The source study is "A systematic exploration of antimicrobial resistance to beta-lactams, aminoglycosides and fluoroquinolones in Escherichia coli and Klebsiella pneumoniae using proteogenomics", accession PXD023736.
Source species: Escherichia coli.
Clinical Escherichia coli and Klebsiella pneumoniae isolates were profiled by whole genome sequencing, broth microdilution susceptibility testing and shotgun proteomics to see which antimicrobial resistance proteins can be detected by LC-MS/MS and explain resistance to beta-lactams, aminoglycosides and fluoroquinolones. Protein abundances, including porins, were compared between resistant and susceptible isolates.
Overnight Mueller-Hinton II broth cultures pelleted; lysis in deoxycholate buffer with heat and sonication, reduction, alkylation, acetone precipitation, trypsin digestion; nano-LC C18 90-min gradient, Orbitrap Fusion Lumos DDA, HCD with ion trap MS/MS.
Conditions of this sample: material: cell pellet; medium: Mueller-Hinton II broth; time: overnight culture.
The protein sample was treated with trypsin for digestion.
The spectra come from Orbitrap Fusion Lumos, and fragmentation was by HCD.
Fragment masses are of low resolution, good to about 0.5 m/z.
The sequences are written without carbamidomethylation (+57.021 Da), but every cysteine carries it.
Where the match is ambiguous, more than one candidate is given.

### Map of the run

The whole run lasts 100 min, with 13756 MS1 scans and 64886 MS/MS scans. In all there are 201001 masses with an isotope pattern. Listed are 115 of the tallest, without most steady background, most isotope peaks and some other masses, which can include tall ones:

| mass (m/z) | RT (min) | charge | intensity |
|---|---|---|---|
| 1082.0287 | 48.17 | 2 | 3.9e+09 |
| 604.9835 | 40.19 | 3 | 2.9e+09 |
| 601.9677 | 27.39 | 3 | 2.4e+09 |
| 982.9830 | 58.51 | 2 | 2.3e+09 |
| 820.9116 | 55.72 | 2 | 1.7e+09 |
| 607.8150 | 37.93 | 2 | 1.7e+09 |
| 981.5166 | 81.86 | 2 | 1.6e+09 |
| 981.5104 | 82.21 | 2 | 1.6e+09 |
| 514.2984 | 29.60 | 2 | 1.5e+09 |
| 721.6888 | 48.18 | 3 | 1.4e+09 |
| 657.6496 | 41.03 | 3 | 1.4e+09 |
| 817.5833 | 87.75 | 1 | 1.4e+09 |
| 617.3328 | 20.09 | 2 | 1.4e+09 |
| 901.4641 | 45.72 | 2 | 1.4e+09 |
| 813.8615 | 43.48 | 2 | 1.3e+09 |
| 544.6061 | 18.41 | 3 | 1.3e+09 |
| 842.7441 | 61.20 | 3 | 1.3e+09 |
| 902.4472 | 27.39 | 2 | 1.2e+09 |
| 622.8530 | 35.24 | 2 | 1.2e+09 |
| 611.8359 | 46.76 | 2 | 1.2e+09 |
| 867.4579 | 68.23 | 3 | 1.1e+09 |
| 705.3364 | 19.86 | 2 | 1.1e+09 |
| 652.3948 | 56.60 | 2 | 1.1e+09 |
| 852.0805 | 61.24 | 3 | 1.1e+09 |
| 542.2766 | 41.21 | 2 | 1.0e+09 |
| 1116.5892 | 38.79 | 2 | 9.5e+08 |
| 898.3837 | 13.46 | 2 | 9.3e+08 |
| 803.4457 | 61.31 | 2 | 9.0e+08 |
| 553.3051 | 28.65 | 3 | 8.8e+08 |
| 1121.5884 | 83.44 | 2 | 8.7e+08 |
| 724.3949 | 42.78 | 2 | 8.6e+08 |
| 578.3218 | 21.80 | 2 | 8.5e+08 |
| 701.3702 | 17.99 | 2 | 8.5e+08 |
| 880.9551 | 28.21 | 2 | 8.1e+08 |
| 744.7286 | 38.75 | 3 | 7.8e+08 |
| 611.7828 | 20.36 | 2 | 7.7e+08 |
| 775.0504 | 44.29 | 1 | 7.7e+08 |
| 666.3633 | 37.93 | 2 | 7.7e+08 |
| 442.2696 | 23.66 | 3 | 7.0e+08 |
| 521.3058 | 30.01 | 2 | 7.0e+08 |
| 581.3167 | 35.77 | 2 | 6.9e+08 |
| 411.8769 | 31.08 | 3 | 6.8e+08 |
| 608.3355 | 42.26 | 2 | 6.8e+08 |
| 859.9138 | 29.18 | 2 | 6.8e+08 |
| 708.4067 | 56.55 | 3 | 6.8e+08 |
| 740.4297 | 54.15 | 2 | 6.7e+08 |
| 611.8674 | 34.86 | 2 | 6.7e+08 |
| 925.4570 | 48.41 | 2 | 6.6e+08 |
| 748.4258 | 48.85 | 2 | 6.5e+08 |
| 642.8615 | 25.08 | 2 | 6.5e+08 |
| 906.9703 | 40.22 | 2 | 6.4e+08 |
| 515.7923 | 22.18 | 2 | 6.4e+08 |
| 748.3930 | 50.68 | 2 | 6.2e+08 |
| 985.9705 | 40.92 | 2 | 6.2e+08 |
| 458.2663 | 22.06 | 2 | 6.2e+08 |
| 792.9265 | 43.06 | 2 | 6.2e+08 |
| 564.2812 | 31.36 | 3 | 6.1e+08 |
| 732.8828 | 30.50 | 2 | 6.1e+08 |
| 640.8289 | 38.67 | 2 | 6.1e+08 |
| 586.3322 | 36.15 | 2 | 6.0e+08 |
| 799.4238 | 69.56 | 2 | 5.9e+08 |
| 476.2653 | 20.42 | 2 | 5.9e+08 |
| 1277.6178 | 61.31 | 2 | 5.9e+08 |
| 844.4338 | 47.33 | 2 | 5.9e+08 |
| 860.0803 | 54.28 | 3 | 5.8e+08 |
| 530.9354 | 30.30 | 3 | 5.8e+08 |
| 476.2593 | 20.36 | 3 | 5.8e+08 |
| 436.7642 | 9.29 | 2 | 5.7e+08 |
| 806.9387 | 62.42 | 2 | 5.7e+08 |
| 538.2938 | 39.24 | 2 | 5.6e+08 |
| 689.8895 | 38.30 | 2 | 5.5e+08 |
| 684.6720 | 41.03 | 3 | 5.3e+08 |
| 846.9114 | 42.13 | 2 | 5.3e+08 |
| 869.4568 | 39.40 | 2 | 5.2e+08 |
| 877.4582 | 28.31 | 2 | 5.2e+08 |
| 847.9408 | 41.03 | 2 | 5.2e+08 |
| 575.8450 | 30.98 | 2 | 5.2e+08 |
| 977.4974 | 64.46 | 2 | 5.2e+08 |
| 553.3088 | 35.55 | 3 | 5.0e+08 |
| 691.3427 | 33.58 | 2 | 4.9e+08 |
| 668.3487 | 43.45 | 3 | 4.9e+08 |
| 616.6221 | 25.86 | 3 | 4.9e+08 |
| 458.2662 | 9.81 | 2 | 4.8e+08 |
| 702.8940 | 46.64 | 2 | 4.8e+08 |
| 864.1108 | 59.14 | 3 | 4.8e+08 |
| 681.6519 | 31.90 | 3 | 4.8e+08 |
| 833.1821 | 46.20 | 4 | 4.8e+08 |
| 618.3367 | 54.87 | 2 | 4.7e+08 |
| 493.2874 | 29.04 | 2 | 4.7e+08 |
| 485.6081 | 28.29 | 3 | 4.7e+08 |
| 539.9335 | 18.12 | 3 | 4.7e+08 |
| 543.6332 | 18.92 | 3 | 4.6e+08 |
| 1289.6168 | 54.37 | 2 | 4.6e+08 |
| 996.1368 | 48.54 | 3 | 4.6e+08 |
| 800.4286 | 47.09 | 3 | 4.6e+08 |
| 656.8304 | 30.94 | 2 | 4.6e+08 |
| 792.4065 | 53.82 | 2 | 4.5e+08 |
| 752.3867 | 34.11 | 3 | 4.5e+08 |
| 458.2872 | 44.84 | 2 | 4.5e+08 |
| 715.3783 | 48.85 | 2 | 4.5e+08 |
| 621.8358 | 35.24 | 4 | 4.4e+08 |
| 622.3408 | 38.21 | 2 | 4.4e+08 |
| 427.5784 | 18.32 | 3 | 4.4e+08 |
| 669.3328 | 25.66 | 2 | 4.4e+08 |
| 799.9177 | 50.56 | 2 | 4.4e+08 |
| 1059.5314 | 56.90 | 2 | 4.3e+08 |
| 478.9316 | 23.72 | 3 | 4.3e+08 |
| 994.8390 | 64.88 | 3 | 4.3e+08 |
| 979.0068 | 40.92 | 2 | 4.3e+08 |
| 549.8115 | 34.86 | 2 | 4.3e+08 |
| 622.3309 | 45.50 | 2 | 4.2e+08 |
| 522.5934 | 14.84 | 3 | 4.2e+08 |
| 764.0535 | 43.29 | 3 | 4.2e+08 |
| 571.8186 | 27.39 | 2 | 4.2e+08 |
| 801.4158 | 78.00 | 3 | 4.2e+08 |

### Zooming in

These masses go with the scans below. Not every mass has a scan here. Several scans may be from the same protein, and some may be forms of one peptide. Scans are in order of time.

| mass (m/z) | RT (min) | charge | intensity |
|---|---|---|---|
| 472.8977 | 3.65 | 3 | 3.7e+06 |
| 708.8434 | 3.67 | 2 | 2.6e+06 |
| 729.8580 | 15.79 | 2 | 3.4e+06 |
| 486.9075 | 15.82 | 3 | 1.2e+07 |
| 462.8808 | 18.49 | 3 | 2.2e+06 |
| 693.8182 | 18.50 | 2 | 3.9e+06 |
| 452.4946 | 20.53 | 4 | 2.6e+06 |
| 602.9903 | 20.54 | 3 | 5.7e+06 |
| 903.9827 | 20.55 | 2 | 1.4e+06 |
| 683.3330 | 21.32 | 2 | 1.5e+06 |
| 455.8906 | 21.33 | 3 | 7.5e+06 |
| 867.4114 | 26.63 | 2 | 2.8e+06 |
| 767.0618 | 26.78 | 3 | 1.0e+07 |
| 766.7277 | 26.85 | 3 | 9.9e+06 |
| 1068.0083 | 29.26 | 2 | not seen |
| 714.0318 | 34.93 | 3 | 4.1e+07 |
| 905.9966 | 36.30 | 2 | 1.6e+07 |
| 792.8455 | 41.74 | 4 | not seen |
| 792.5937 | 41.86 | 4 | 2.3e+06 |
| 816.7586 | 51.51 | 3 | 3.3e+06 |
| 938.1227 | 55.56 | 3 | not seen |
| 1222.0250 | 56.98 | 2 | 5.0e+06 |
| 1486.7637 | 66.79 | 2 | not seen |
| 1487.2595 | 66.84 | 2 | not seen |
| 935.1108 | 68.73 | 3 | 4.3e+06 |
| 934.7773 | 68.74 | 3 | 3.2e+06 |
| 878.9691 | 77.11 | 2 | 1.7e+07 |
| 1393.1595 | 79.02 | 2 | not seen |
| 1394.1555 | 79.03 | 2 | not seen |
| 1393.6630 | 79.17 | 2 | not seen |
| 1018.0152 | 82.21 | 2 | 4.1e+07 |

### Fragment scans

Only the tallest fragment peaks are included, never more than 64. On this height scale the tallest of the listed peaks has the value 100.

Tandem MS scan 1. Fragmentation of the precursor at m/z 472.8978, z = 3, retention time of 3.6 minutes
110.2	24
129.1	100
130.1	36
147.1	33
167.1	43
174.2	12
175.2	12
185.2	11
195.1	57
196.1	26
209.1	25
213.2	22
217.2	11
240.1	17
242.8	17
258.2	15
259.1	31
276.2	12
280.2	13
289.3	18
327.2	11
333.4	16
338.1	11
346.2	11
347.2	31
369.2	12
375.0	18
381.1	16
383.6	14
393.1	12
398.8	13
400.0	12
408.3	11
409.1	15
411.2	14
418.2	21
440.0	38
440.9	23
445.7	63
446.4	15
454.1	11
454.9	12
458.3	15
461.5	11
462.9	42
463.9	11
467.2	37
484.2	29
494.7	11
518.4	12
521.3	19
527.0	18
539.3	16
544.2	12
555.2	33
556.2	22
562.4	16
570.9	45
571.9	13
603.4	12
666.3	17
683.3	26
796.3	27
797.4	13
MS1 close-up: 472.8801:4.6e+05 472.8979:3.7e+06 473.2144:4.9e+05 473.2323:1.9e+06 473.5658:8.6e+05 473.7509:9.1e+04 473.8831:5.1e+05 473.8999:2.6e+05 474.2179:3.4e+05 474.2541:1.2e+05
Peak labels:
y1 +K: 147.1
y2 +E: 276.2
y3 +A: 347.2
y3++: 174.2
y4 +H: 484.2
y5 +A: 555.2
y6 +Q: 683.3
y7 +L: 796.3
y7++: 398.8
y8++ +K: 462.9
y10++ +SE: 570.9
y1-H2O: 129.1
y2-NH3 or b2-H2O: 259.1
y7 M+1: 797.4
Best candidate: EM(ox)SEKLQAHAEK (0.99)
Protein: Agmatinase (speB, P60652)

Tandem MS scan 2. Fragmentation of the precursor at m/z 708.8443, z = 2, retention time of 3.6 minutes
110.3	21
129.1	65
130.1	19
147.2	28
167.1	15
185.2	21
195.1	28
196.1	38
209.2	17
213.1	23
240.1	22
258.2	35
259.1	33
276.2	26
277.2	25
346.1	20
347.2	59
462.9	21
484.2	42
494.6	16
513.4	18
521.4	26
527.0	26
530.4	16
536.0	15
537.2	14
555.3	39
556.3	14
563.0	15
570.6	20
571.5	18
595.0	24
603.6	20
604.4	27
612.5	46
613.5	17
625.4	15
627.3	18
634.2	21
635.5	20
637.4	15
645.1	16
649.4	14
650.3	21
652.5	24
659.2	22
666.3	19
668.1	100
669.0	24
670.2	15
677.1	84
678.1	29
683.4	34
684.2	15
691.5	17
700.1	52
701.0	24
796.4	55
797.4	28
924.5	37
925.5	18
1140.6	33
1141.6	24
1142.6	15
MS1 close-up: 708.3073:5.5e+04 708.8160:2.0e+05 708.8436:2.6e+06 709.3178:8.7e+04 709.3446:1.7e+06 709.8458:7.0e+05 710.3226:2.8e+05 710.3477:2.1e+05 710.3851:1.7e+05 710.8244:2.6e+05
The same neutral mass as scan 1, in a different charge state and at about the same time. Recurring here: that scan's y1, y2, y3, y4, y5, y6, y7 and y8++.
Peak labels:
y1 +K: 147.2
y2 +E: 276.2
y3 +A: 347.2
y4 +H: 484.2
y5 +A: 555.3
y6 +Q: 683.4
y7 +L: 796.4
y8 +K: 924.5
y8++: 462.9
y10 +SE: 1140.6
y1-H2O: 129.1
y2-H2O: 258.2
y6-NH3: 666.3
b3-H2O: 346.1
p-H2O++: 700.1
y5 M+1: 556.3
y6 M+1: 684.2
y7 M+1: 797.4
y8 M+1: 925.5
Best candidate: EM(ox)SEKLQAHAEK (0.99)
Protein: Agmatinase (speB, P60652)

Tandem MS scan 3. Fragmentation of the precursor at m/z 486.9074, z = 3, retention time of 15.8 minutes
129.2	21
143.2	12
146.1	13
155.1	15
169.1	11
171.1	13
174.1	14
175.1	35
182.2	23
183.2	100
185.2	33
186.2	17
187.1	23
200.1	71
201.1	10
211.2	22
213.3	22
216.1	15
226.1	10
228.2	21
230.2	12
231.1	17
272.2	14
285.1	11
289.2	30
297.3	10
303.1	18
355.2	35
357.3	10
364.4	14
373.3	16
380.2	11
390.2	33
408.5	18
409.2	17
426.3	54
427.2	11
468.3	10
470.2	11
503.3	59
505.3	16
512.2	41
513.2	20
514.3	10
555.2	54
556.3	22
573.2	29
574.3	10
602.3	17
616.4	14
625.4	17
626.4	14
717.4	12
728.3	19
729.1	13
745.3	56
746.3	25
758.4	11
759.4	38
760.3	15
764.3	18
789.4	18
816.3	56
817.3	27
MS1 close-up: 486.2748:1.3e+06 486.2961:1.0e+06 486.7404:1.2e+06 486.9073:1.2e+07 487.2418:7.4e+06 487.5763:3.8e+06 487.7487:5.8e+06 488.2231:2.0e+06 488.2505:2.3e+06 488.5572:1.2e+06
Peak labels:
y1 +R: 175.1
y2 +N: 289.2
y3 +H: 426.3
y4 +E: 555.2
y5 +W(kyn): 745.3
y5++: 373.3
y6 +A: 816.3
y9++ +TNL: 573.2
y10++ +S: 616.4
b2 +QV: 228.2
y5-NH3: 728.3
b5-H2O: 512.2
b6-H2O: 625.4
a2: 200.1
y3-NH3 or y6++: 409.2
y3 M+1: 427.2
y4 M+1: 556.3
y5 M+1: 746.3
y6 M+1: 817.3
Best candidate: QVSTNLAW(kyn)EHNR (0.90)
Protein: Agmatinase (speB, P60652)

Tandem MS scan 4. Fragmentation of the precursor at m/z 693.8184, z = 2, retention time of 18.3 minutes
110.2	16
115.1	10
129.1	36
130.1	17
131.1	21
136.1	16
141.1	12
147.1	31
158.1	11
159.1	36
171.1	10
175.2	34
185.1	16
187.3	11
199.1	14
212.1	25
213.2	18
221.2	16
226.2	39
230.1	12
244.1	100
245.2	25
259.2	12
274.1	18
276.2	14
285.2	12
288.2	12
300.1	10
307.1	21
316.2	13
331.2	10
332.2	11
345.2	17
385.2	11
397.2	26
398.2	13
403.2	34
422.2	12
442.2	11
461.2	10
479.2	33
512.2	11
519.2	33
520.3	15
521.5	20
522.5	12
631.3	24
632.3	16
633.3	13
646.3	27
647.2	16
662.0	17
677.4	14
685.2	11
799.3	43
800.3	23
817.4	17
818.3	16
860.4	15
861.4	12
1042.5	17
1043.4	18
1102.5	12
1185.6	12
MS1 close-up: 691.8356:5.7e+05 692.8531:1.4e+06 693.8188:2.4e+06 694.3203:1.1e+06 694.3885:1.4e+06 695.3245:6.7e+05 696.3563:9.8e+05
Peak labels:
y1 +K: 147.1
y2 +P: 244.1
y5 +PW(kyn)D: 646.3
y7 +GN: 817.4
y9 +PQ: 1042.5
b2 +AS: 159.1
b3 +A: 230.1
b4 +D: 345.2
b5 +P: 442.2
y1-H2O: 129.1
y2-H2O: 226.2
b2-H2O: 141.1
b3-H2O: 212.1
a2: 131.1
Best candidate: ASADPQGNPW(kyn)DPK (0.85) or something else (0.15)
Protein: Formate dehydrogenase-O major subunit (fdoG, P32176)

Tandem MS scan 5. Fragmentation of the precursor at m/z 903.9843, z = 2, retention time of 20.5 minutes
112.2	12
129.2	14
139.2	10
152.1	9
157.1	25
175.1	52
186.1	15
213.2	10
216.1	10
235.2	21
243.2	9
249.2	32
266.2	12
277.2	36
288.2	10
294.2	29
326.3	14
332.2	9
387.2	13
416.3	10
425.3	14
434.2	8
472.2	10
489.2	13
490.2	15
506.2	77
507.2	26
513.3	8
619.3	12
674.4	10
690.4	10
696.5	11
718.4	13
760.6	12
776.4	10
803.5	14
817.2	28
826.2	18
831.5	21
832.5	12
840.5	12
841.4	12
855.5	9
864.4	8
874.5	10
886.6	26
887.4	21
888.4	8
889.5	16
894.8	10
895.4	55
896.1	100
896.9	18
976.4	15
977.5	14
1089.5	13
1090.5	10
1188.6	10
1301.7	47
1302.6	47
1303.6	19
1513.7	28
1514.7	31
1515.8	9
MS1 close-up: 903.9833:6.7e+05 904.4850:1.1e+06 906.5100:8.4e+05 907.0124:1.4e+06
Peak labels:
y1 +R: 175.1
y2 +L: 288.2
y3 +Q: 416.3
y6 +GSN: 674.4
y8 +SQ: 889.5
y9 +S: 976.4
y10 +I: 1089.5
y11 +V: 1188.6
y12 +L: 1301.7
y14 +PD: 1513.7
y15++ +H: 826.2
b2 +RH: 294.2
b4 +PD: 506.2
b5 +L: 619.3
b6 +V: 718.4
b7 +I: 831.5
b13++: 696.5
b14++ +Q: 760.6
y1-H2O: 157.1
y4-NH3: 513.3
b2-NH3: 277.2
b4-NH3: 489.2
a1: 129.2
a2: 266.2
a6: 690.4
a7: 803.5
p-H2O++: 895.4
b4 M+1: 507.2
b7 M+1: 832.5
y10 M+1: 1090.5
y12 M+1: 1302.6
y14 M+1: 1514.7
Best candidate: RHPDLVISSQGSNQLR (0.99)
Protein: Protein translocase subunit SecD (secD, P0AG91)

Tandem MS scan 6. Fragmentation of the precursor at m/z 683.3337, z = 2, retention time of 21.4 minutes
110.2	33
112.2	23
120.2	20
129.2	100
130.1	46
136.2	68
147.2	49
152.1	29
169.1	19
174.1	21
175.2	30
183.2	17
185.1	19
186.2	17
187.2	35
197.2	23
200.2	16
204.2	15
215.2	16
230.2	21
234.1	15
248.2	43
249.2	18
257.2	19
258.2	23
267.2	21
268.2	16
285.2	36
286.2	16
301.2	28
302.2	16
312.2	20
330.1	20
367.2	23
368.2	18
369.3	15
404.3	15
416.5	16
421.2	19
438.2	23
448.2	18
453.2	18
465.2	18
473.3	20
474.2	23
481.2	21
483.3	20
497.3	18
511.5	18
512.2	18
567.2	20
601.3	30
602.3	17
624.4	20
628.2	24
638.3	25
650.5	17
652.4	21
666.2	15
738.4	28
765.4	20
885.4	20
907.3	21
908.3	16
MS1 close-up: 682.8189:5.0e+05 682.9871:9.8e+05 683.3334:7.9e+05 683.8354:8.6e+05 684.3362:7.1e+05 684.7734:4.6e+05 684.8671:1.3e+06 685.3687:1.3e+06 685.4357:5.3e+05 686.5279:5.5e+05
Peak labels:
y1 +K: 147.2
y2 +T: 248.2
y3 +W(kyn): 438.2
y4 +Y: 601.3
y5 +H: 738.4
y6 +F: 885.4
b2 +LT: 215.2
b4 +EH: 481.2
b5 +F: 628.2
b6 +H: 765.4
y1-H2O: 129.2
y3-NH3: 421.2
b2-H2O: 197.2
a2: 187.2
a4: 453.2
immonium H: 110.2
immonium F: 120.2
immonium Y: 136.2
Best candidate: LTEHFHYW(kyn)TK (0.90)
Protein: Formate dehydrogenase-O major subunit (fdoG, P32176)

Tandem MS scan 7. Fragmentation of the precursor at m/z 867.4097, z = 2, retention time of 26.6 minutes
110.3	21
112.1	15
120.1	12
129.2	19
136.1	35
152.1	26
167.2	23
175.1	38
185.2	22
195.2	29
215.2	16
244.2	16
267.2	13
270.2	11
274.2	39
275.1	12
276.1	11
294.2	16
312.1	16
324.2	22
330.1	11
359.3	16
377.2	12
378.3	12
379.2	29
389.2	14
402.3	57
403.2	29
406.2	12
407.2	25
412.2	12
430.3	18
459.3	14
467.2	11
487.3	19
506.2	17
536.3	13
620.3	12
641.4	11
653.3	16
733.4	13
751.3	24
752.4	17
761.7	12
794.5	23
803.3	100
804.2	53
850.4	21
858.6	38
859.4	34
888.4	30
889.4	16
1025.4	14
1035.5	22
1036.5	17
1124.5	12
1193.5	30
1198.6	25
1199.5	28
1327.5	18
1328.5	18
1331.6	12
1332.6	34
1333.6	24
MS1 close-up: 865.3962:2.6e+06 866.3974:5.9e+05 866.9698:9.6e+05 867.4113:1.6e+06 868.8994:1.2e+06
Peak labels:
y1 +R: 175.1
y6: 751.3
y7 +H: 888.4
y8 +F: 1035.5
y9 +Y: 1198.6
y10 +E: 1327.5
b3 +VIG: 270.2
b4 +H: 407.2
b5 +E: 536.3
y4-NH3: 430.3
y5-NH3: 620.3
y6-H2O: 733.4
b2-H2O: 195.2
b4-H2O: 389.2
a2: 185.2
a4: 379.2
p-H2O++: 858.6
immonium F: 120.1
immonium Y: 136.1
y7 M+1: 889.4
y8 M+1: 1036.5
y10 M+1: 1328.5
Best candidate: VIGHEYFHNW(kyn)TGNR (0.80) or something else (0.20)
Protein: Aminopeptidase N (pepN, P04825), if the peptide is right

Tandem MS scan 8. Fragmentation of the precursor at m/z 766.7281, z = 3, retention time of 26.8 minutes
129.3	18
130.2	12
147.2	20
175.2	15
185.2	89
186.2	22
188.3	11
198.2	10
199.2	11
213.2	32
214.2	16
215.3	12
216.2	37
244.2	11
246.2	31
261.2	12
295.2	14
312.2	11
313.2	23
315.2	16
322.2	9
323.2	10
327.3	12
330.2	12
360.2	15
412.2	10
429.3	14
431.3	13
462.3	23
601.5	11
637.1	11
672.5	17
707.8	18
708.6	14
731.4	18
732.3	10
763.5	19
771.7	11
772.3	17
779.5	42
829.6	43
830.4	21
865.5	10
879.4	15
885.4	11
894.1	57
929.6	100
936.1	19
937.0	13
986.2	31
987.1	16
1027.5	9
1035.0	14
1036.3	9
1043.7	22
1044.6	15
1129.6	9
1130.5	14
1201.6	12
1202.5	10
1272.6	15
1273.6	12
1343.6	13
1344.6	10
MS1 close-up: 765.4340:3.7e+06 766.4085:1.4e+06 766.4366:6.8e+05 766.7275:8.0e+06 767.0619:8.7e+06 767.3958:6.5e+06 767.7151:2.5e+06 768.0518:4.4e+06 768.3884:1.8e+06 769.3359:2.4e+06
Peak labels:
y1 +K: 147.2
y2 +V: 246.2
y3++ +E: 188.3
y4 +S: 462.3
y7 +PGD: 731.4
y8 +V: 830.4
y11 +SGR: 1130.5
y12 +A: 1201.6
y12++: 601.5
y13 +A: 1272.6
y13++: 637.1
y14 +A: 1343.6
y14++: 672.5
y15++ +A: 707.8
y17++ +DQ: 829.6
y19++ +NV: 936.1
y20++ +T: 986.2
b2 +LV: 213.2
b3 +N: 327.3
b21++: 1027.5
a2: 185.2
y21++ or y10: 1043.7
y7 M+1: 732.3
y12 M+1: 1202.5
y13 M+1: 1273.6
y14 M+1: 1344.6
Best candidate: LVNTNVDQAAAASGRVPGDSEVK (0.99)
Protein: Protein translocase subunit SecD (secD, P0AG91)

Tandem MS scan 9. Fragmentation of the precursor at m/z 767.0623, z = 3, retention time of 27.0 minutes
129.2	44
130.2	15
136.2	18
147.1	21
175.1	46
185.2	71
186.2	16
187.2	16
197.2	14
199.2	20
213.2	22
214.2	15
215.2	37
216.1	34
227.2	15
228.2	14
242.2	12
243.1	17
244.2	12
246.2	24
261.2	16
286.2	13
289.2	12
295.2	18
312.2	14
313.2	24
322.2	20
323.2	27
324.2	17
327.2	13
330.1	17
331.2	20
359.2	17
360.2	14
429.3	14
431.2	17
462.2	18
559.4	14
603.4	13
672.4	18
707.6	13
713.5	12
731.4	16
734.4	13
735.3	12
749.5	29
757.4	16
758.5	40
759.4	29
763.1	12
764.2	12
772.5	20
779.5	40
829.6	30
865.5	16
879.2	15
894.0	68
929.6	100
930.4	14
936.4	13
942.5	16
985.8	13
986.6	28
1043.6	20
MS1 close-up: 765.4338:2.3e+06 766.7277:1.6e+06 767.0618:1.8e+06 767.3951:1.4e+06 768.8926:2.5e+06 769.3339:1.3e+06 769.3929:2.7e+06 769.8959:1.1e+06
Peak labels:
y1 +K: 147.1
y2 +V: 246.2
y4 +SE: 462.2
y5++ +D: 289.2
y7 +PG: 731.4
y9 +RV: 986.6
y10 +G: 1043.6
y14++: 672.4
y17++ +DQA: 829.6
y18++ +V: 879.2
b2 +LV: 213.2
b3 +N: 327.2
y1-H2O: 129.2
a2: 185.2
Best candidate: LVNTNVDQAAAASGRVPGDSEVK picked at isotope +1 (0.60) or LVNTN(deam)VDQAAAASGRVPGDSEVK (0.15) or LVNTNVDQ(deam)AAAASGRVPGDSEVK (0.05) or something else (0.20)
Protein: Protein translocase subunit SecD (secD, P0AG91)

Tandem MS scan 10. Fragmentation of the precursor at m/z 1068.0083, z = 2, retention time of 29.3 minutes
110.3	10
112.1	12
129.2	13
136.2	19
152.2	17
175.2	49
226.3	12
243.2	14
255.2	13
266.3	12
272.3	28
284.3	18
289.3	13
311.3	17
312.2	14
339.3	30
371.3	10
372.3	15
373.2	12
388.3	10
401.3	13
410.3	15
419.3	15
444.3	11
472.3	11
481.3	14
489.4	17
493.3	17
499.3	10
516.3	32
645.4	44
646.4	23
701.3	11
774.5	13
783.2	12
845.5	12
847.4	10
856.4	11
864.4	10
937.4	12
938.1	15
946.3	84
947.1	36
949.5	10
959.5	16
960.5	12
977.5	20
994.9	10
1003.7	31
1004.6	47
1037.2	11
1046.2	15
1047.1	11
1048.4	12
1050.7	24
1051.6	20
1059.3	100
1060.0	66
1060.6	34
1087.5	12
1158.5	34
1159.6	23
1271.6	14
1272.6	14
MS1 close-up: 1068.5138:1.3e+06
Peak labels:
y1 +R: 175.2
y2 +N: 289.3
y3 +V: 388.3
y4 +T: 489.4
y6 +GV: 645.4
y7 +E: 774.5
y8 +A: 845.5
y10 +QN: 1087.5
y11 +A: 1158.5
y12 +I: 1271.6
y17++: 946.3
y18++ +D: 1003.7
b3 +EDR: 401.3
b4 +D: 516.3
b6 +AN: 701.3
b7 +Y: 864.4
b8 +I: 977.5
b9 +A: 1048.4
y2-NH3: 272.3
y3-NH3: 371.3
y4-NH3: 472.3
b4-NH3: 499.3
b7-NH3: 847.4
b11-H2O: 1272.6
a8: 949.5
y9 or b8-H2O: 959.5
p-H2O++: 1059.3
p-NH3++: 1060.0
immonium Y: 136.2
y6 M+1: 646.4
Best candidate: EDRDANYIAQNAEGVTVNR (0.99)
Protein: Formate dehydrogenase-O major subunit (fdoG, P32176)

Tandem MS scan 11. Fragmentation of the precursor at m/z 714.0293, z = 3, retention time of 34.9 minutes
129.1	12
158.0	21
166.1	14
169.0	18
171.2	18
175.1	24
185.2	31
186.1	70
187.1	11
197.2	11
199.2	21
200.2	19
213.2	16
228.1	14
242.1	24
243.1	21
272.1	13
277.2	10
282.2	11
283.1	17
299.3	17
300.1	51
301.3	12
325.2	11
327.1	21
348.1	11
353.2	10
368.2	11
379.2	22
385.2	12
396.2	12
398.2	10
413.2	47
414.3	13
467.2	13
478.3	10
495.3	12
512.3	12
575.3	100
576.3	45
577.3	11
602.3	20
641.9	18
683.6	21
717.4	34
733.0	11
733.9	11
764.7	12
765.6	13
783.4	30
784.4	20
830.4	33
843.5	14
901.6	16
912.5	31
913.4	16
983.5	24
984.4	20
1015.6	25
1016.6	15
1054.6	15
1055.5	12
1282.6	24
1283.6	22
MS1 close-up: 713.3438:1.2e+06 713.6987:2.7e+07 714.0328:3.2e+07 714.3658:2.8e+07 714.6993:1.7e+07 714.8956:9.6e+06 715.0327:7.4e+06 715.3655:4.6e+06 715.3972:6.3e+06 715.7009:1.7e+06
Peak labels:
y1 +R: 175.1
y3 +GF: 379.2
y4 +V: 478.3
y5 +P: 575.3
y7 +AH: 783.4
y8 +E: 912.5
y9 +A: 983.5
y10 +A: 1054.6
y13 +GGN: 1282.6
y13++: 641.9
b2 +NA: 186.1
b3 +N: 300.1
b4 +L: 413.2
b5 +V: 512.3
b2-NH3: 169.0
b3-NH3: 283.1
b4-NH3: 396.2
b5-NH3: 495.3
a3: 272.1
a4: 385.2
a2 or y1-NH3: 158.0
b4 M+1: 414.3
y5 M+1: 576.3
y8 M+1: 913.4
y10 M+1: 1055.5
y13 M+1: 1283.6
Best candidate: NANLVVVM(ox)GGNAAEAHPVGFR picked at isotope +1 (0.85) or something else (0.15)
Protein: Formate dehydrogenase-O major subunit (fdoG, P32176)

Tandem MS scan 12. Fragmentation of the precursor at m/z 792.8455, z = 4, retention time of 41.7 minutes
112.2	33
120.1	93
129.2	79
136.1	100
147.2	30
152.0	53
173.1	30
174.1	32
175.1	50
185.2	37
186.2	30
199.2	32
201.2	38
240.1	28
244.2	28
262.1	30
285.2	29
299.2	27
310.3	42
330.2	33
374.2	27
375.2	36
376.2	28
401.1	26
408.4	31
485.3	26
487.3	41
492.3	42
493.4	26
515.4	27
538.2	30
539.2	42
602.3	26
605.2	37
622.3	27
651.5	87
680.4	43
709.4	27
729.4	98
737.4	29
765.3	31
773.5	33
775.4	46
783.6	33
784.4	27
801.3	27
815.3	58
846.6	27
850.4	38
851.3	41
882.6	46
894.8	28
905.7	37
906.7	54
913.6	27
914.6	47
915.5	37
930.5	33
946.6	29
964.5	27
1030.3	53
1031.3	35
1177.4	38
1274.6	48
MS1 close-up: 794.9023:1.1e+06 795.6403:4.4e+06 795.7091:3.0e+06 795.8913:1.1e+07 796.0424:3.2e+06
Peak labels:
y1 +R: 175.1
y3++ +FR: 240.1
y6++ +LSH: 408.4
y7 +D: 930.5
y8++ +V: 515.4
y11++ +ASN: 651.5
y13++ +ED: 773.5
y15++ +AM(ox): 882.6
b3 +HDG: 310.3
b4++ +S: 199.2
b6 +AA: 539.2
b8++ +TC: 401.1
b10 +DD: 1030.3
b11 +F: 1177.4
b7-H2O: 622.3
y16++ or b26+++: 946.6
immonium F: 120.1
b10 M+1: 1031.3
Best candidate: HDGSAATCDDFVQAM(ox)EDASNVDLSHFRR picked at isotope +1 (0.95)
Protein: Aminopeptidase N (pepN, P04825)

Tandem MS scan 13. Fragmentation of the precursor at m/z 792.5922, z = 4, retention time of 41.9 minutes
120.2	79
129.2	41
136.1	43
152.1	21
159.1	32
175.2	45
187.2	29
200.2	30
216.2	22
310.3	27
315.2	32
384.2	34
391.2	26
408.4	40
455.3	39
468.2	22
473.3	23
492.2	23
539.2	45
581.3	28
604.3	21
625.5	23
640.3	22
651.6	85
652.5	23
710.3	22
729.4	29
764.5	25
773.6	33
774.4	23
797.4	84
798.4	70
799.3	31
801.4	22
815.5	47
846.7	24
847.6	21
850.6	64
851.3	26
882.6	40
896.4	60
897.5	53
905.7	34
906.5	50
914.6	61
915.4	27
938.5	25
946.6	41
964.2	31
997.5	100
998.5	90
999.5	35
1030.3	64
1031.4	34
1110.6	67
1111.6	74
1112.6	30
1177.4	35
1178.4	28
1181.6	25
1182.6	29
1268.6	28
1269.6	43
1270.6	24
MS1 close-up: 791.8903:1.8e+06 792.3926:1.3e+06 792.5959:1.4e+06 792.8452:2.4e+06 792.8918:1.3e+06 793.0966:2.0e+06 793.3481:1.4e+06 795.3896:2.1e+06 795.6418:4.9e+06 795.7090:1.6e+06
Peak labels:
y1 +R: 175.2
y6: 815.5
y6++: 408.4
y11++: 651.6
y13++ +ED: 773.6
y14++ +M(ox): 846.7
y15++ +A: 882.6
y16++ +Q: 946.6
b5: 468.2
b6 +A: 539.2
b7 +T: 640.3
b10 +CDD: 1030.3
b11 +F: 1177.4
b14-H2O++: 729.4
immonium F: 120.2
b10 M+1: 1031.4
b11 M+1: 1178.4
Best candidate: HDGSAATCDDFVQAM(ox)EDASNVDLSHFRR (0.99)
Protein: Aminopeptidase N (pepN, P04825)

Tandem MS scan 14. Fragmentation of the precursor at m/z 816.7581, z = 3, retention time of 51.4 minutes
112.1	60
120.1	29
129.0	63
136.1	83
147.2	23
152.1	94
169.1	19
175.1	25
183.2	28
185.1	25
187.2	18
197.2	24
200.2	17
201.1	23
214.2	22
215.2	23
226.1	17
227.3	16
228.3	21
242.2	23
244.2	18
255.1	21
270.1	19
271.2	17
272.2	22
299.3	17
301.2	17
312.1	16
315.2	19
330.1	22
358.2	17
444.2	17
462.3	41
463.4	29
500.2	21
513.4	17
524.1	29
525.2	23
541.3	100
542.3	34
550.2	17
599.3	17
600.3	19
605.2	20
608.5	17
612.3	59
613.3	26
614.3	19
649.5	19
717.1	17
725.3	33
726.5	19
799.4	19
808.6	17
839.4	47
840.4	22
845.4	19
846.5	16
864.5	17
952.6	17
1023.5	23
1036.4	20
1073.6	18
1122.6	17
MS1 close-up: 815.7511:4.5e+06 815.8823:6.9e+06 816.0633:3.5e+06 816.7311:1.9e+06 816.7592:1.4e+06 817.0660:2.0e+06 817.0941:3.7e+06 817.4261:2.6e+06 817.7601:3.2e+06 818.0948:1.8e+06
Peak labels:
y1 +R: 175.1
y2 +P: 272.2
y3++ +T: 187.2
y4 +A: 444.2
y5 +P: 541.3
y6 +A: 612.3
y7 +L: 725.3
y8 +N: 839.4
y9 +L: 952.6
y10 +A: 1023.5
y11 +V: 1122.6
b2 +EA: 201.1
y2-NH3: 255.1
b6-H2O: 599.3
immonium Y: 136.1
y5 M+1: 542.3
y6 M+1: 613.3
y7 M+1: 726.5
y8 M+1: 840.4
Best candidate: EALM(ox)GVM(ox)GDKYVVALNLAPATPR (0.99)
Protein: Protein translocase subunit SecD (secD, P0AG91)

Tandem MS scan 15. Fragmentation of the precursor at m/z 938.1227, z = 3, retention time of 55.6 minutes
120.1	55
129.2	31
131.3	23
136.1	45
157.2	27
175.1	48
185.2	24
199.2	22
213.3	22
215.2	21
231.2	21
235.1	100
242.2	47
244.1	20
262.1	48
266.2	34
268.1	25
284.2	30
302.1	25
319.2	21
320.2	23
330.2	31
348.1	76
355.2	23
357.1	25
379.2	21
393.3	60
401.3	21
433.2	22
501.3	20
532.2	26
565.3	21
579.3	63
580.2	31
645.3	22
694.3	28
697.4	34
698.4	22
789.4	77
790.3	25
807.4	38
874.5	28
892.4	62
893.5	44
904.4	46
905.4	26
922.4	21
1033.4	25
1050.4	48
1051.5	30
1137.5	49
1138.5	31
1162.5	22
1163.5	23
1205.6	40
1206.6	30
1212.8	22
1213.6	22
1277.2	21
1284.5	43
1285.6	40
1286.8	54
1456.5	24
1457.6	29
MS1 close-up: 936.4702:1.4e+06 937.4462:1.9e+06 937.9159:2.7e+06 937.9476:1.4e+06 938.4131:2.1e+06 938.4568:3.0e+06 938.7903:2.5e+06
Peak labels:
y1 +R: 175.1
y3 +SG: 319.2
y4 +N: 433.2
y5 +V: 532.2
y6 +I: 645.3
y8 +GS: 789.4
y9 +N(deam): 904.4
y10 +E: 1033.4
y11 +E: 1162.5
b2 +IQ: 242.2
b7: 874.5
y1-H2O: 157.2
y2-NH3: 215.2
y3-NH3: 302.1
y23-H2O++: 1277.2
immonium F: 120.1
y9 M+1: 905.4
Best candidate: IQTEVFRLPSTCFAEEN(deam)GSIVNSGR (0.98)
Protein: Formate dehydrogenase-O major subunit (fdoG, P32176)

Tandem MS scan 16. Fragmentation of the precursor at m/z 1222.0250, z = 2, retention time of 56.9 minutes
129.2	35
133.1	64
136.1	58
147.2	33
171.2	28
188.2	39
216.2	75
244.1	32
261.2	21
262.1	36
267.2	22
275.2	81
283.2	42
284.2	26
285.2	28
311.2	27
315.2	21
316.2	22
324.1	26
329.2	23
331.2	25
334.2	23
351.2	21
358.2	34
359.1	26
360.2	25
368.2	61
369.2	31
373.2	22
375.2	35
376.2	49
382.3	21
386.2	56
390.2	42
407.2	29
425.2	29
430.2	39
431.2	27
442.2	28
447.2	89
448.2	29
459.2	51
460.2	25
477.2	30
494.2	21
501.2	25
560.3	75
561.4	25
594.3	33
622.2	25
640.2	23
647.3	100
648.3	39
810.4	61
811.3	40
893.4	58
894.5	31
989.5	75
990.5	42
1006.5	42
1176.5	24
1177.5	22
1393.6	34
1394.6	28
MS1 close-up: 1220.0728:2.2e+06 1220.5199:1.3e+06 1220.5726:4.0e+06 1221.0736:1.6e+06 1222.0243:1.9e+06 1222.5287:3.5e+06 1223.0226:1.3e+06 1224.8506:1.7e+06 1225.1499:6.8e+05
Peak labels:
y1 +K: 147.2
y3 +GA: 275.2
y4 +D: 390.2
y5 +G: 447.2
y6 +L: 560.3
y7 +S: 647.3
y8 +Y: 810.4
b2 +NT: 216.2
b3 +C: 376.2
b4 +T: 477.2
b5 +Y: 640.2
y4-NH3: 373.2
b3-H2O: 358.2
b4-H2O: 459.2
b5-H2O: 622.2
a2: 188.2
immonium Y: 136.1
y5 M+1: 448.2
y6 M+1: 561.4
y7 M+1: 648.3
y8 M+1: 811.3
Best candidate: NTCTYCSVGCGLLM(ox)YSLGDGAK (0.99)
Protein: Formate dehydrogenase-O major subunit (fdoG, P32176) (or a close relative)

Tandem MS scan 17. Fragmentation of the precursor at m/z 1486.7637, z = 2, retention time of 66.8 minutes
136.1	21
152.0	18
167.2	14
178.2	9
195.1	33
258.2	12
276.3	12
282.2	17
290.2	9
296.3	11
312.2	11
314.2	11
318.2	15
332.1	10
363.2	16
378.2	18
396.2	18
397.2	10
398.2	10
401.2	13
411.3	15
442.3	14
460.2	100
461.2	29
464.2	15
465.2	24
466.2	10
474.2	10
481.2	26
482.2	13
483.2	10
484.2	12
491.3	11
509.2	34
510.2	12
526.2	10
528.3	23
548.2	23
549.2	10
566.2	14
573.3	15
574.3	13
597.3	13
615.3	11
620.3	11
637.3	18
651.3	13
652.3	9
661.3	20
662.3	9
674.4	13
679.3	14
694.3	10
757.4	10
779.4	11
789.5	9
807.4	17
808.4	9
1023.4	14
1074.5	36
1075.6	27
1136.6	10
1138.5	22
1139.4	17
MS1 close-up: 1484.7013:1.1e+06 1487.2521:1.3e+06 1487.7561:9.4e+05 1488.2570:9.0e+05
Peak labels:
y2 +EK: 276.3
y3 +S: 363.2
y4 +P: 460.2
y5 +L: 573.3
y6 +T: 674.4
y10: 1138.5
b2 +GH: 195.1
b3 +S: 282.2
b4 +N: 396.2
b5 +I: 509.2
b6 +Q: 637.3
b7 +G: 694.3
b8 +L: 807.4
b10 +TD: 1023.4
b11 +L: 1136.6
y2-H2O: 258.2
y4-H2O: 442.3
y20-H2O++: 1074.5
b4-H2O: 378.2
b5-H2O: 491.3
b6-NH3: 620.3
a2: 167.2
a5: 481.2
a8: 779.4
immonium Y: 136.1
y4 M+1: 461.2
b5 M+1: 510.2
b8 M+1: 808.4
y10 M+1: 1139.4
Best candidate: GHSNIQGLTDLGLLSQSLPGYM(ox)TLPSEK (0.90)
Protein: Formate dehydrogenase-O major subunit (fdoG, P32176)

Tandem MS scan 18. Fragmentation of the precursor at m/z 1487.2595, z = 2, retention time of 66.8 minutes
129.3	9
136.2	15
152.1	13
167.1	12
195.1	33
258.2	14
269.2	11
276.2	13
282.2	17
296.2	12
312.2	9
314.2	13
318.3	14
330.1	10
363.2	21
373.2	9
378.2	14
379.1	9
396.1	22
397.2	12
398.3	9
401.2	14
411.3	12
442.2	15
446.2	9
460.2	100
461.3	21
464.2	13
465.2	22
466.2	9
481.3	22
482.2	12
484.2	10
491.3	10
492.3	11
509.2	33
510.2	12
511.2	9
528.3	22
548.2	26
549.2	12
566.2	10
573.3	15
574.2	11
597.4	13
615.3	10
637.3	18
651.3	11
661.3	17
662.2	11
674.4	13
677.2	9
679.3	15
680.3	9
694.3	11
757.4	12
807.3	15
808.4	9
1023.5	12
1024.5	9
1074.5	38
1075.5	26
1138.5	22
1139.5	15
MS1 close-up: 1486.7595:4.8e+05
Peak labels:
y2 +EK: 276.2
y3 +S: 363.2
y4 +P: 460.2
y5 +L: 573.3
y6 +T: 674.4
y10: 1138.5
b2 +GH: 195.1
b3 +S: 282.2
b4 +N: 396.1
b5 +I: 509.2
b6 +Q: 637.3
b7 +G: 694.3
b8 +L: 807.3
b10 +TD: 1023.5
y4-H2O: 442.2
y20-H2O++: 1074.5
b4-H2O: 378.2
b5-H2O: 491.3
b5-NH3: 492.3
b7-NH3: 677.2
a2: 167.1
a5: 481.3
immonium Y: 136.2
y4 M+1: 461.3
b5 M+1: 510.2
b8 M+1: 808.4
y10 M+1: 1139.5
Best candidate: GHSNIQGLTDLGLLSQSLPGYM(ox)TLPSEK picked at isotope +1 (0.98)
Protein: Formate dehydrogenase-O major subunit (fdoG, P32176)

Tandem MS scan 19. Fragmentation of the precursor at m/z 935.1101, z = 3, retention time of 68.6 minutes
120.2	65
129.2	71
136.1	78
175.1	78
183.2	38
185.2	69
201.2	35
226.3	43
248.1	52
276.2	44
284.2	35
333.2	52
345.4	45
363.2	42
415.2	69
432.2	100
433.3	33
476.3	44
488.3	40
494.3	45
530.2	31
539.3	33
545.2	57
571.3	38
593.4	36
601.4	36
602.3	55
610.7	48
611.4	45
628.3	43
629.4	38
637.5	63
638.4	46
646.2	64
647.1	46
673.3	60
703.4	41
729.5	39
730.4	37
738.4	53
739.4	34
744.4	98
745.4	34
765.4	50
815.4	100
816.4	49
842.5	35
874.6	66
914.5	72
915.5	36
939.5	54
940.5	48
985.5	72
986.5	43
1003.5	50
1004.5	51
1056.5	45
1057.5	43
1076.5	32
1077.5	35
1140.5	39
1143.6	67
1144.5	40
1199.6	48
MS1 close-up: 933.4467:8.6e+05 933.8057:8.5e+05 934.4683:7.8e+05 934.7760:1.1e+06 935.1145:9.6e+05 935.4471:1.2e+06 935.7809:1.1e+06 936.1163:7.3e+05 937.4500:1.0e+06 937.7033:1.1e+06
Peak labels:
y1 +R: 175.1
y3 +PC: 432.2
y4 +L: 545.2
y5 +Q: 673.3
y6 +A: 744.4
y7 +A: 815.4
y8 +V: 914.5
y9 +A: 985.5
y10 +A: 1056.5
y11 +S: 1143.6
b8: 1004.5
b11++ +TDA: 646.2
b13++ +LA: 738.4
immonium Y: 136.1
y3 M+1: 433.3
y6 M+1: 745.4
y7 M+1: 816.4
y8 M+1: 915.5
y9 M+1: 986.5
y11 M+1: 1144.5
Best candidate: QYHEANNM(ox)TDALAALSAAVAAQLPCR picked at isotope +1 (0.40) or QYHEAN(deam)NM(ox)TDALAALSAAVAAQLPCR (0.20) or QYHEANN(deam)M(ox)TDALAALSAAVAAQLPCR (0.20) or something else (0.20)
Protein: a variant or close relative of Aminopeptidase N (pepN, P04825), if the peptide is right

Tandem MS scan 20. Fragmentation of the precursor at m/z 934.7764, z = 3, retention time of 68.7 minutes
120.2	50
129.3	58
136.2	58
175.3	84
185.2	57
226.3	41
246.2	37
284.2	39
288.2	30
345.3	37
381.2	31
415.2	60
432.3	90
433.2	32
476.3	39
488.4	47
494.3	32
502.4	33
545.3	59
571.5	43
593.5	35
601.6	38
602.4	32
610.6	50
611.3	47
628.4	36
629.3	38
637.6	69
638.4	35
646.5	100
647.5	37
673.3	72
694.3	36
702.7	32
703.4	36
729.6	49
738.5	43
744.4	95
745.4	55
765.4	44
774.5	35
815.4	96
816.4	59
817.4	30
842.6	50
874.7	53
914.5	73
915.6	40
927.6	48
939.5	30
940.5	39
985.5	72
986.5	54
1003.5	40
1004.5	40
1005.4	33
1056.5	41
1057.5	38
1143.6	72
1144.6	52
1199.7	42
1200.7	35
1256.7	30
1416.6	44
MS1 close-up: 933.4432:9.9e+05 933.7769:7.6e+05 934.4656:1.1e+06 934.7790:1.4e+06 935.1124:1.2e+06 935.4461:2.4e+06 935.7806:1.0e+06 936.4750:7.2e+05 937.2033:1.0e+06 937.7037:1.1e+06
Peak labels:
y3 +PCR: 432.3
y4 +L: 545.3
y5 +Q: 673.3
y6 +A: 744.4
y7 +A: 815.4
y8 +V: 914.5
y9 +A: 985.5
y10 +A: 1056.5
y11 +S: 1143.6
y12 +L: 1256.7
b5: 629.3
b11++: 646.5
b13++ +LA: 738.5
immonium Y: 136.2
y3 M+1: 433.2
y6 M+1: 745.4
y7 M+1: 816.4
y8 M+1: 915.6
y9 M+1: 986.5
y11 M+1: 1144.6
Best candidate: QYHEANNM(ox)TDALAALSAAVAAQLPCR (0.90)
Protein: a variant or close relative of Aminopeptidase N (pepN, P04825)

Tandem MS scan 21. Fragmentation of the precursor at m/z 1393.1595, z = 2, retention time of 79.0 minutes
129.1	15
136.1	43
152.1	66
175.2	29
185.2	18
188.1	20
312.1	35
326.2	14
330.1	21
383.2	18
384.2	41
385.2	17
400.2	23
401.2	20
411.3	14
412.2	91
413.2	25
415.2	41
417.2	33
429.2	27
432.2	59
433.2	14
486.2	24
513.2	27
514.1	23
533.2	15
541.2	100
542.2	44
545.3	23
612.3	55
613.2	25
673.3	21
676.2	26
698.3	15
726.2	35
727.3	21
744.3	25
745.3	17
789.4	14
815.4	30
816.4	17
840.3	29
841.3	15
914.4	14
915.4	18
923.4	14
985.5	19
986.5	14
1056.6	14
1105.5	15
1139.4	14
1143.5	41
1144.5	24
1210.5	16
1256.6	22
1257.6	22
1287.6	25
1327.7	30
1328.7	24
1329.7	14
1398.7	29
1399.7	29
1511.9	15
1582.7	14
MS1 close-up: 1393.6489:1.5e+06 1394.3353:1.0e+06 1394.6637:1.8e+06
Compared with scan 20, the neutral mass is about 17.00 Da lighter. The peaks in common include scan 20's y5, y6, y7, y8, y9, y10, y11 and y12. Shifted by that mass: scan 20's b5 to 612.3.
Peak labels:
y1 +R: 175.2
y3 +PC: 432.2
y4 +L: 545.3
y5 +Q: 673.3
y6 +A: 744.3
y7 +A: 815.4
y8 +V: 914.4
y9 +A: 985.5
y10 +A: 1056.6
y11 +S: 1143.5
y12 +L: 1256.6
y13 +A: 1327.7
y14 +A: 1398.7
y15 +L: 1511.9
y16 +A: 1582.7
b3 +(pyro)-QYH: 412.2
b4 +E: 541.2
b5 +A: 612.3
b6 +N: 726.2
b7 +N: 840.3
y3-NH3: 415.2
b11-NH3: 1257.6
a3: 384.2
a4: 513.2
a6: 698.3
immonium Y: 136.1
b3 M+1: 413.2
y3 M+1: 433.2
b4 M+1: 542.2
b5 M+1: 613.2
b6 M+1: 727.3
y7 M+1: 816.4
b7 M+1: 841.3
y9 M+1: 986.5
y11 M+1: 1144.5
y13 M+1: 1328.7
y14 M+1: 1399.7
Best candidate: (pyro)-QYHEANNM(ox)TDALAALSAAVAAQLPCR (0.99)
Protein: a variant or close relative of Aminopeptidase N (pepN, P04825)

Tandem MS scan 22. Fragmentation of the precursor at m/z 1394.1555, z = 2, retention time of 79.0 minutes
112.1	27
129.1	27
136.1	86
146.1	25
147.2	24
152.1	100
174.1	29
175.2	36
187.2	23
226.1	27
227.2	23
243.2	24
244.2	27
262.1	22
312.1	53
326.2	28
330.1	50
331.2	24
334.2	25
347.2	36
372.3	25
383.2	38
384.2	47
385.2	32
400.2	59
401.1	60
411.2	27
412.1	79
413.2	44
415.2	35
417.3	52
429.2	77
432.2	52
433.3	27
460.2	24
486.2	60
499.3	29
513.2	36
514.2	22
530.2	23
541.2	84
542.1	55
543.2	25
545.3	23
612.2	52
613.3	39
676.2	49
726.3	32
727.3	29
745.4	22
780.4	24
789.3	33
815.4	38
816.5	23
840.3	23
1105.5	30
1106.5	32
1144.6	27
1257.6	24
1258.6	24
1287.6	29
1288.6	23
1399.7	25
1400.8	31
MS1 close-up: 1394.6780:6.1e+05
Peak labels:
y1 +R: 175.2
y3 +PC: 432.2
y4 +L: 545.3
y6 +AQ(deam): 745.4
y11: 1144.6
y14 +AAL: 1399.7
y12 or b11-H2O: 1257.6
Best candidate: QFHEANNM(ox)TDALAALSAAVAAQ(deam)LPCR (0.80) or something else (0.20)
Protein: Aminopeptidase N (pepN, P04825), if the peptide is right

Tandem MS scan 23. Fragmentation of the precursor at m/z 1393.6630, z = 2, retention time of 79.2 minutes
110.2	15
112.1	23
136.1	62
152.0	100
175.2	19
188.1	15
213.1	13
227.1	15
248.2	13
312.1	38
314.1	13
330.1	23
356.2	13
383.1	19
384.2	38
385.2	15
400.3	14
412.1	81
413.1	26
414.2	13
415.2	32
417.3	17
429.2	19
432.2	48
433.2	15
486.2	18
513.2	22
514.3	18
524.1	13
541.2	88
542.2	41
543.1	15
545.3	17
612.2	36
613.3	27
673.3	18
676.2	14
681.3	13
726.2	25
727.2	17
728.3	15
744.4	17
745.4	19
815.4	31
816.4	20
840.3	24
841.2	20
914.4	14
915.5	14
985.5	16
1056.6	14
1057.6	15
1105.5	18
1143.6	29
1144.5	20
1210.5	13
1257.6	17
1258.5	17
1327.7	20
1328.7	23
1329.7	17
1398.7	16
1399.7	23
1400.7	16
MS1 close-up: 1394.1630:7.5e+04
Compared with scan 20, the neutral mass is about 16.00 Da lighter. Shared peaks include that scan's y4, y5, y6, y7, y8, y9, y10 and y11.
Peak labels:
y1 +R: 175.2
y3 +PC: 432.2
y4 +L: 545.3
y5 +Q: 673.3
y6 +A: 744.4
y7 +A: 815.4
y8 +V: 914.4
y9 +A: 985.5
y10 +A: 1056.6
y11 +S: 1143.6
y13 +AL: 1327.7
y14 +A: 1398.7
b3 +QYH: 429.2
y3-NH3: 415.2
b3-NH3: 412.1
b4-NH3: 541.2
b5-NH3: 612.2
b6-NH3: 726.2
b7-NH3: 840.3
b11-H2O: 1257.6
immonium H: 110.2
immonium Y: 136.1
b3-NH3 M+1: 413.1
y3 M+1: 433.2
b4-NH3 M+1: 542.2
y7 M+1: 816.4
y11 M+1: 1144.5
Best candidate: QYHEANNMTDALAALSAAVAAQLPCR (0.55) or QFHEANNM(ox)TDALAALSAAVAAQLPCR (0.30)
Protein: a variant or close relative of Aminopeptidase N (pepN, P04825), if the peptide is right

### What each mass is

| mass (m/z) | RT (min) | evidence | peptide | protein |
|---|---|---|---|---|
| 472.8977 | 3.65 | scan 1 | EM(ox)SEKLQAHAEK | speB |
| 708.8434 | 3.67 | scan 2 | EM(ox)SEKLQAHAEK | speB |
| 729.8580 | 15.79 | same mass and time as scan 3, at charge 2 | QVSTNLAW(kyn)EHNR | speB |
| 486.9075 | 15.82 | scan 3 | QVSTNLAW(kyn)EHNR | speB |
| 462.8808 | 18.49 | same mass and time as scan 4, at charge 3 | ASADPQGNPW(kyn)DPK | fdoG |
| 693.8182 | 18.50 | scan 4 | ASADPQGNPW(kyn)DPK | fdoG |
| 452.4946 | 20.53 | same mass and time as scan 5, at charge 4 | RHPDLVISSQGSNQLR | secD |
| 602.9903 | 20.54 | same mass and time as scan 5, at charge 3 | RHPDLVISSQGSNQLR | secD |
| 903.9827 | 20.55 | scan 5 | RHPDLVISSQGSNQLR | secD |
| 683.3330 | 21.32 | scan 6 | LTEHFHYW(kyn)TK | fdoG |
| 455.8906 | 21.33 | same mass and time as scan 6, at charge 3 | LTEHFHYW(kyn)TK | fdoG |
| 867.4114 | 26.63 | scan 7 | VIGHEYFHNW(kyn)TGNR (uncertain) | pepN, if the peptide is right |
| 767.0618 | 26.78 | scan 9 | LVNTNVDQAAAASGRVPGDSEVK picked at isotope +1 (modification uncertain) | secD |
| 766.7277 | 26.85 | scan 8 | LVNTNVDQAAAASGRVPGDSEVK | secD |
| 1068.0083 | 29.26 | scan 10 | EDRDANYIAQNAEGVTVNR | fdoG |
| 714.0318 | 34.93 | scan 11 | NANLVVVM(ox)GGNAAEAHPVGFR picked at isotope +1 | fdoG |
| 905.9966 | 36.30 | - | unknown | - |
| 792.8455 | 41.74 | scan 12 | HDGSAATCDDFVQAM(ox)EDASNVDLSHFRR picked at isotope +1 | pepN |
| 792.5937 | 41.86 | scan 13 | HDGSAATCDDFVQAM(ox)EDASNVDLSHFRR | pepN |
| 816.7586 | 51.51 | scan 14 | EALM(ox)GVM(ox)GDKYVVALNLAPATPR | secD |
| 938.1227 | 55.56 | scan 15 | IQTEVFRLPSTCFAEEN(deam)GSIVNSGR | fdoG |
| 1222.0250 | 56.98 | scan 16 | NTCTYCSVGCGLLM(ox)YSLGDGAK | fdoG (or a close relative) |
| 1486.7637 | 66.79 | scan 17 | GHSNIQGLTDLGLLSQSLPGYM(ox)TLPSEK | fdoG |
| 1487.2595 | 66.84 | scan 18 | GHSNIQGLTDLGLLSQSLPGYM(ox)TLPSEK picked at isotope +1 | fdoG |
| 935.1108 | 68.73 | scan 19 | QYHEANNM(ox)TDALAALSAAVAAQLPCR picked at isotope +1 (only a guess) | a variant or close relative of pepN, if the peptide is right |
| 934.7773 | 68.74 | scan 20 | QYHEANNM(ox)TDALAALSAAVAAQLPCR | a variant or close relative of pepN |
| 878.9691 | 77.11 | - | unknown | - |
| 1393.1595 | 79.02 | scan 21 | (pyro)-QYHEANNM(ox)TDALAALSAAVAAQLPCR | a variant or close relative of pepN |
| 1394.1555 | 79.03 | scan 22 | QFHEANNM(ox)TDALAALSAAVAAQ(deam)LPCR (uncertain) | pepN, if the peptide is right |
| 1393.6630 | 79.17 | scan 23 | QYHEANNMTDALAALSAAVAAQLPCR (uncertain) | a variant or close relative of pepN, if the peptide is right |
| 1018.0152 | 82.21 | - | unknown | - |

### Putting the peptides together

- Scans 1, 2 and 3: 2 peptides of Agmatinase (speB, P60652). These scans cover residues 61-72 and 100-111 of its 306 residues.
- Scans 4, 6, 10, 11, 15, 16, 17 and 18: 7 peptides of Formate dehydrogenase-O major subunit (fdoG, P32176). These scans cover residues 48-69, 139-157, 222-242, 447-474, 607-631, 783-795 and 898-907 of its 1016 residues. 1 of the peptides could also come from a close relative.
- Scans 5, 8, 9 and 14: 3 peptides of Protein translocase subunit SecD (secD, P0AG91). These scans cover residues 89-111, 196-211 and 283-305 of its 615 residues.
- Scans 12, 13, 20 and 21: 2 peptides of Aminopeptidase N (pepN, P04825) or of its close relatives. Scans 7, 19, 22 and 23 may belong here too.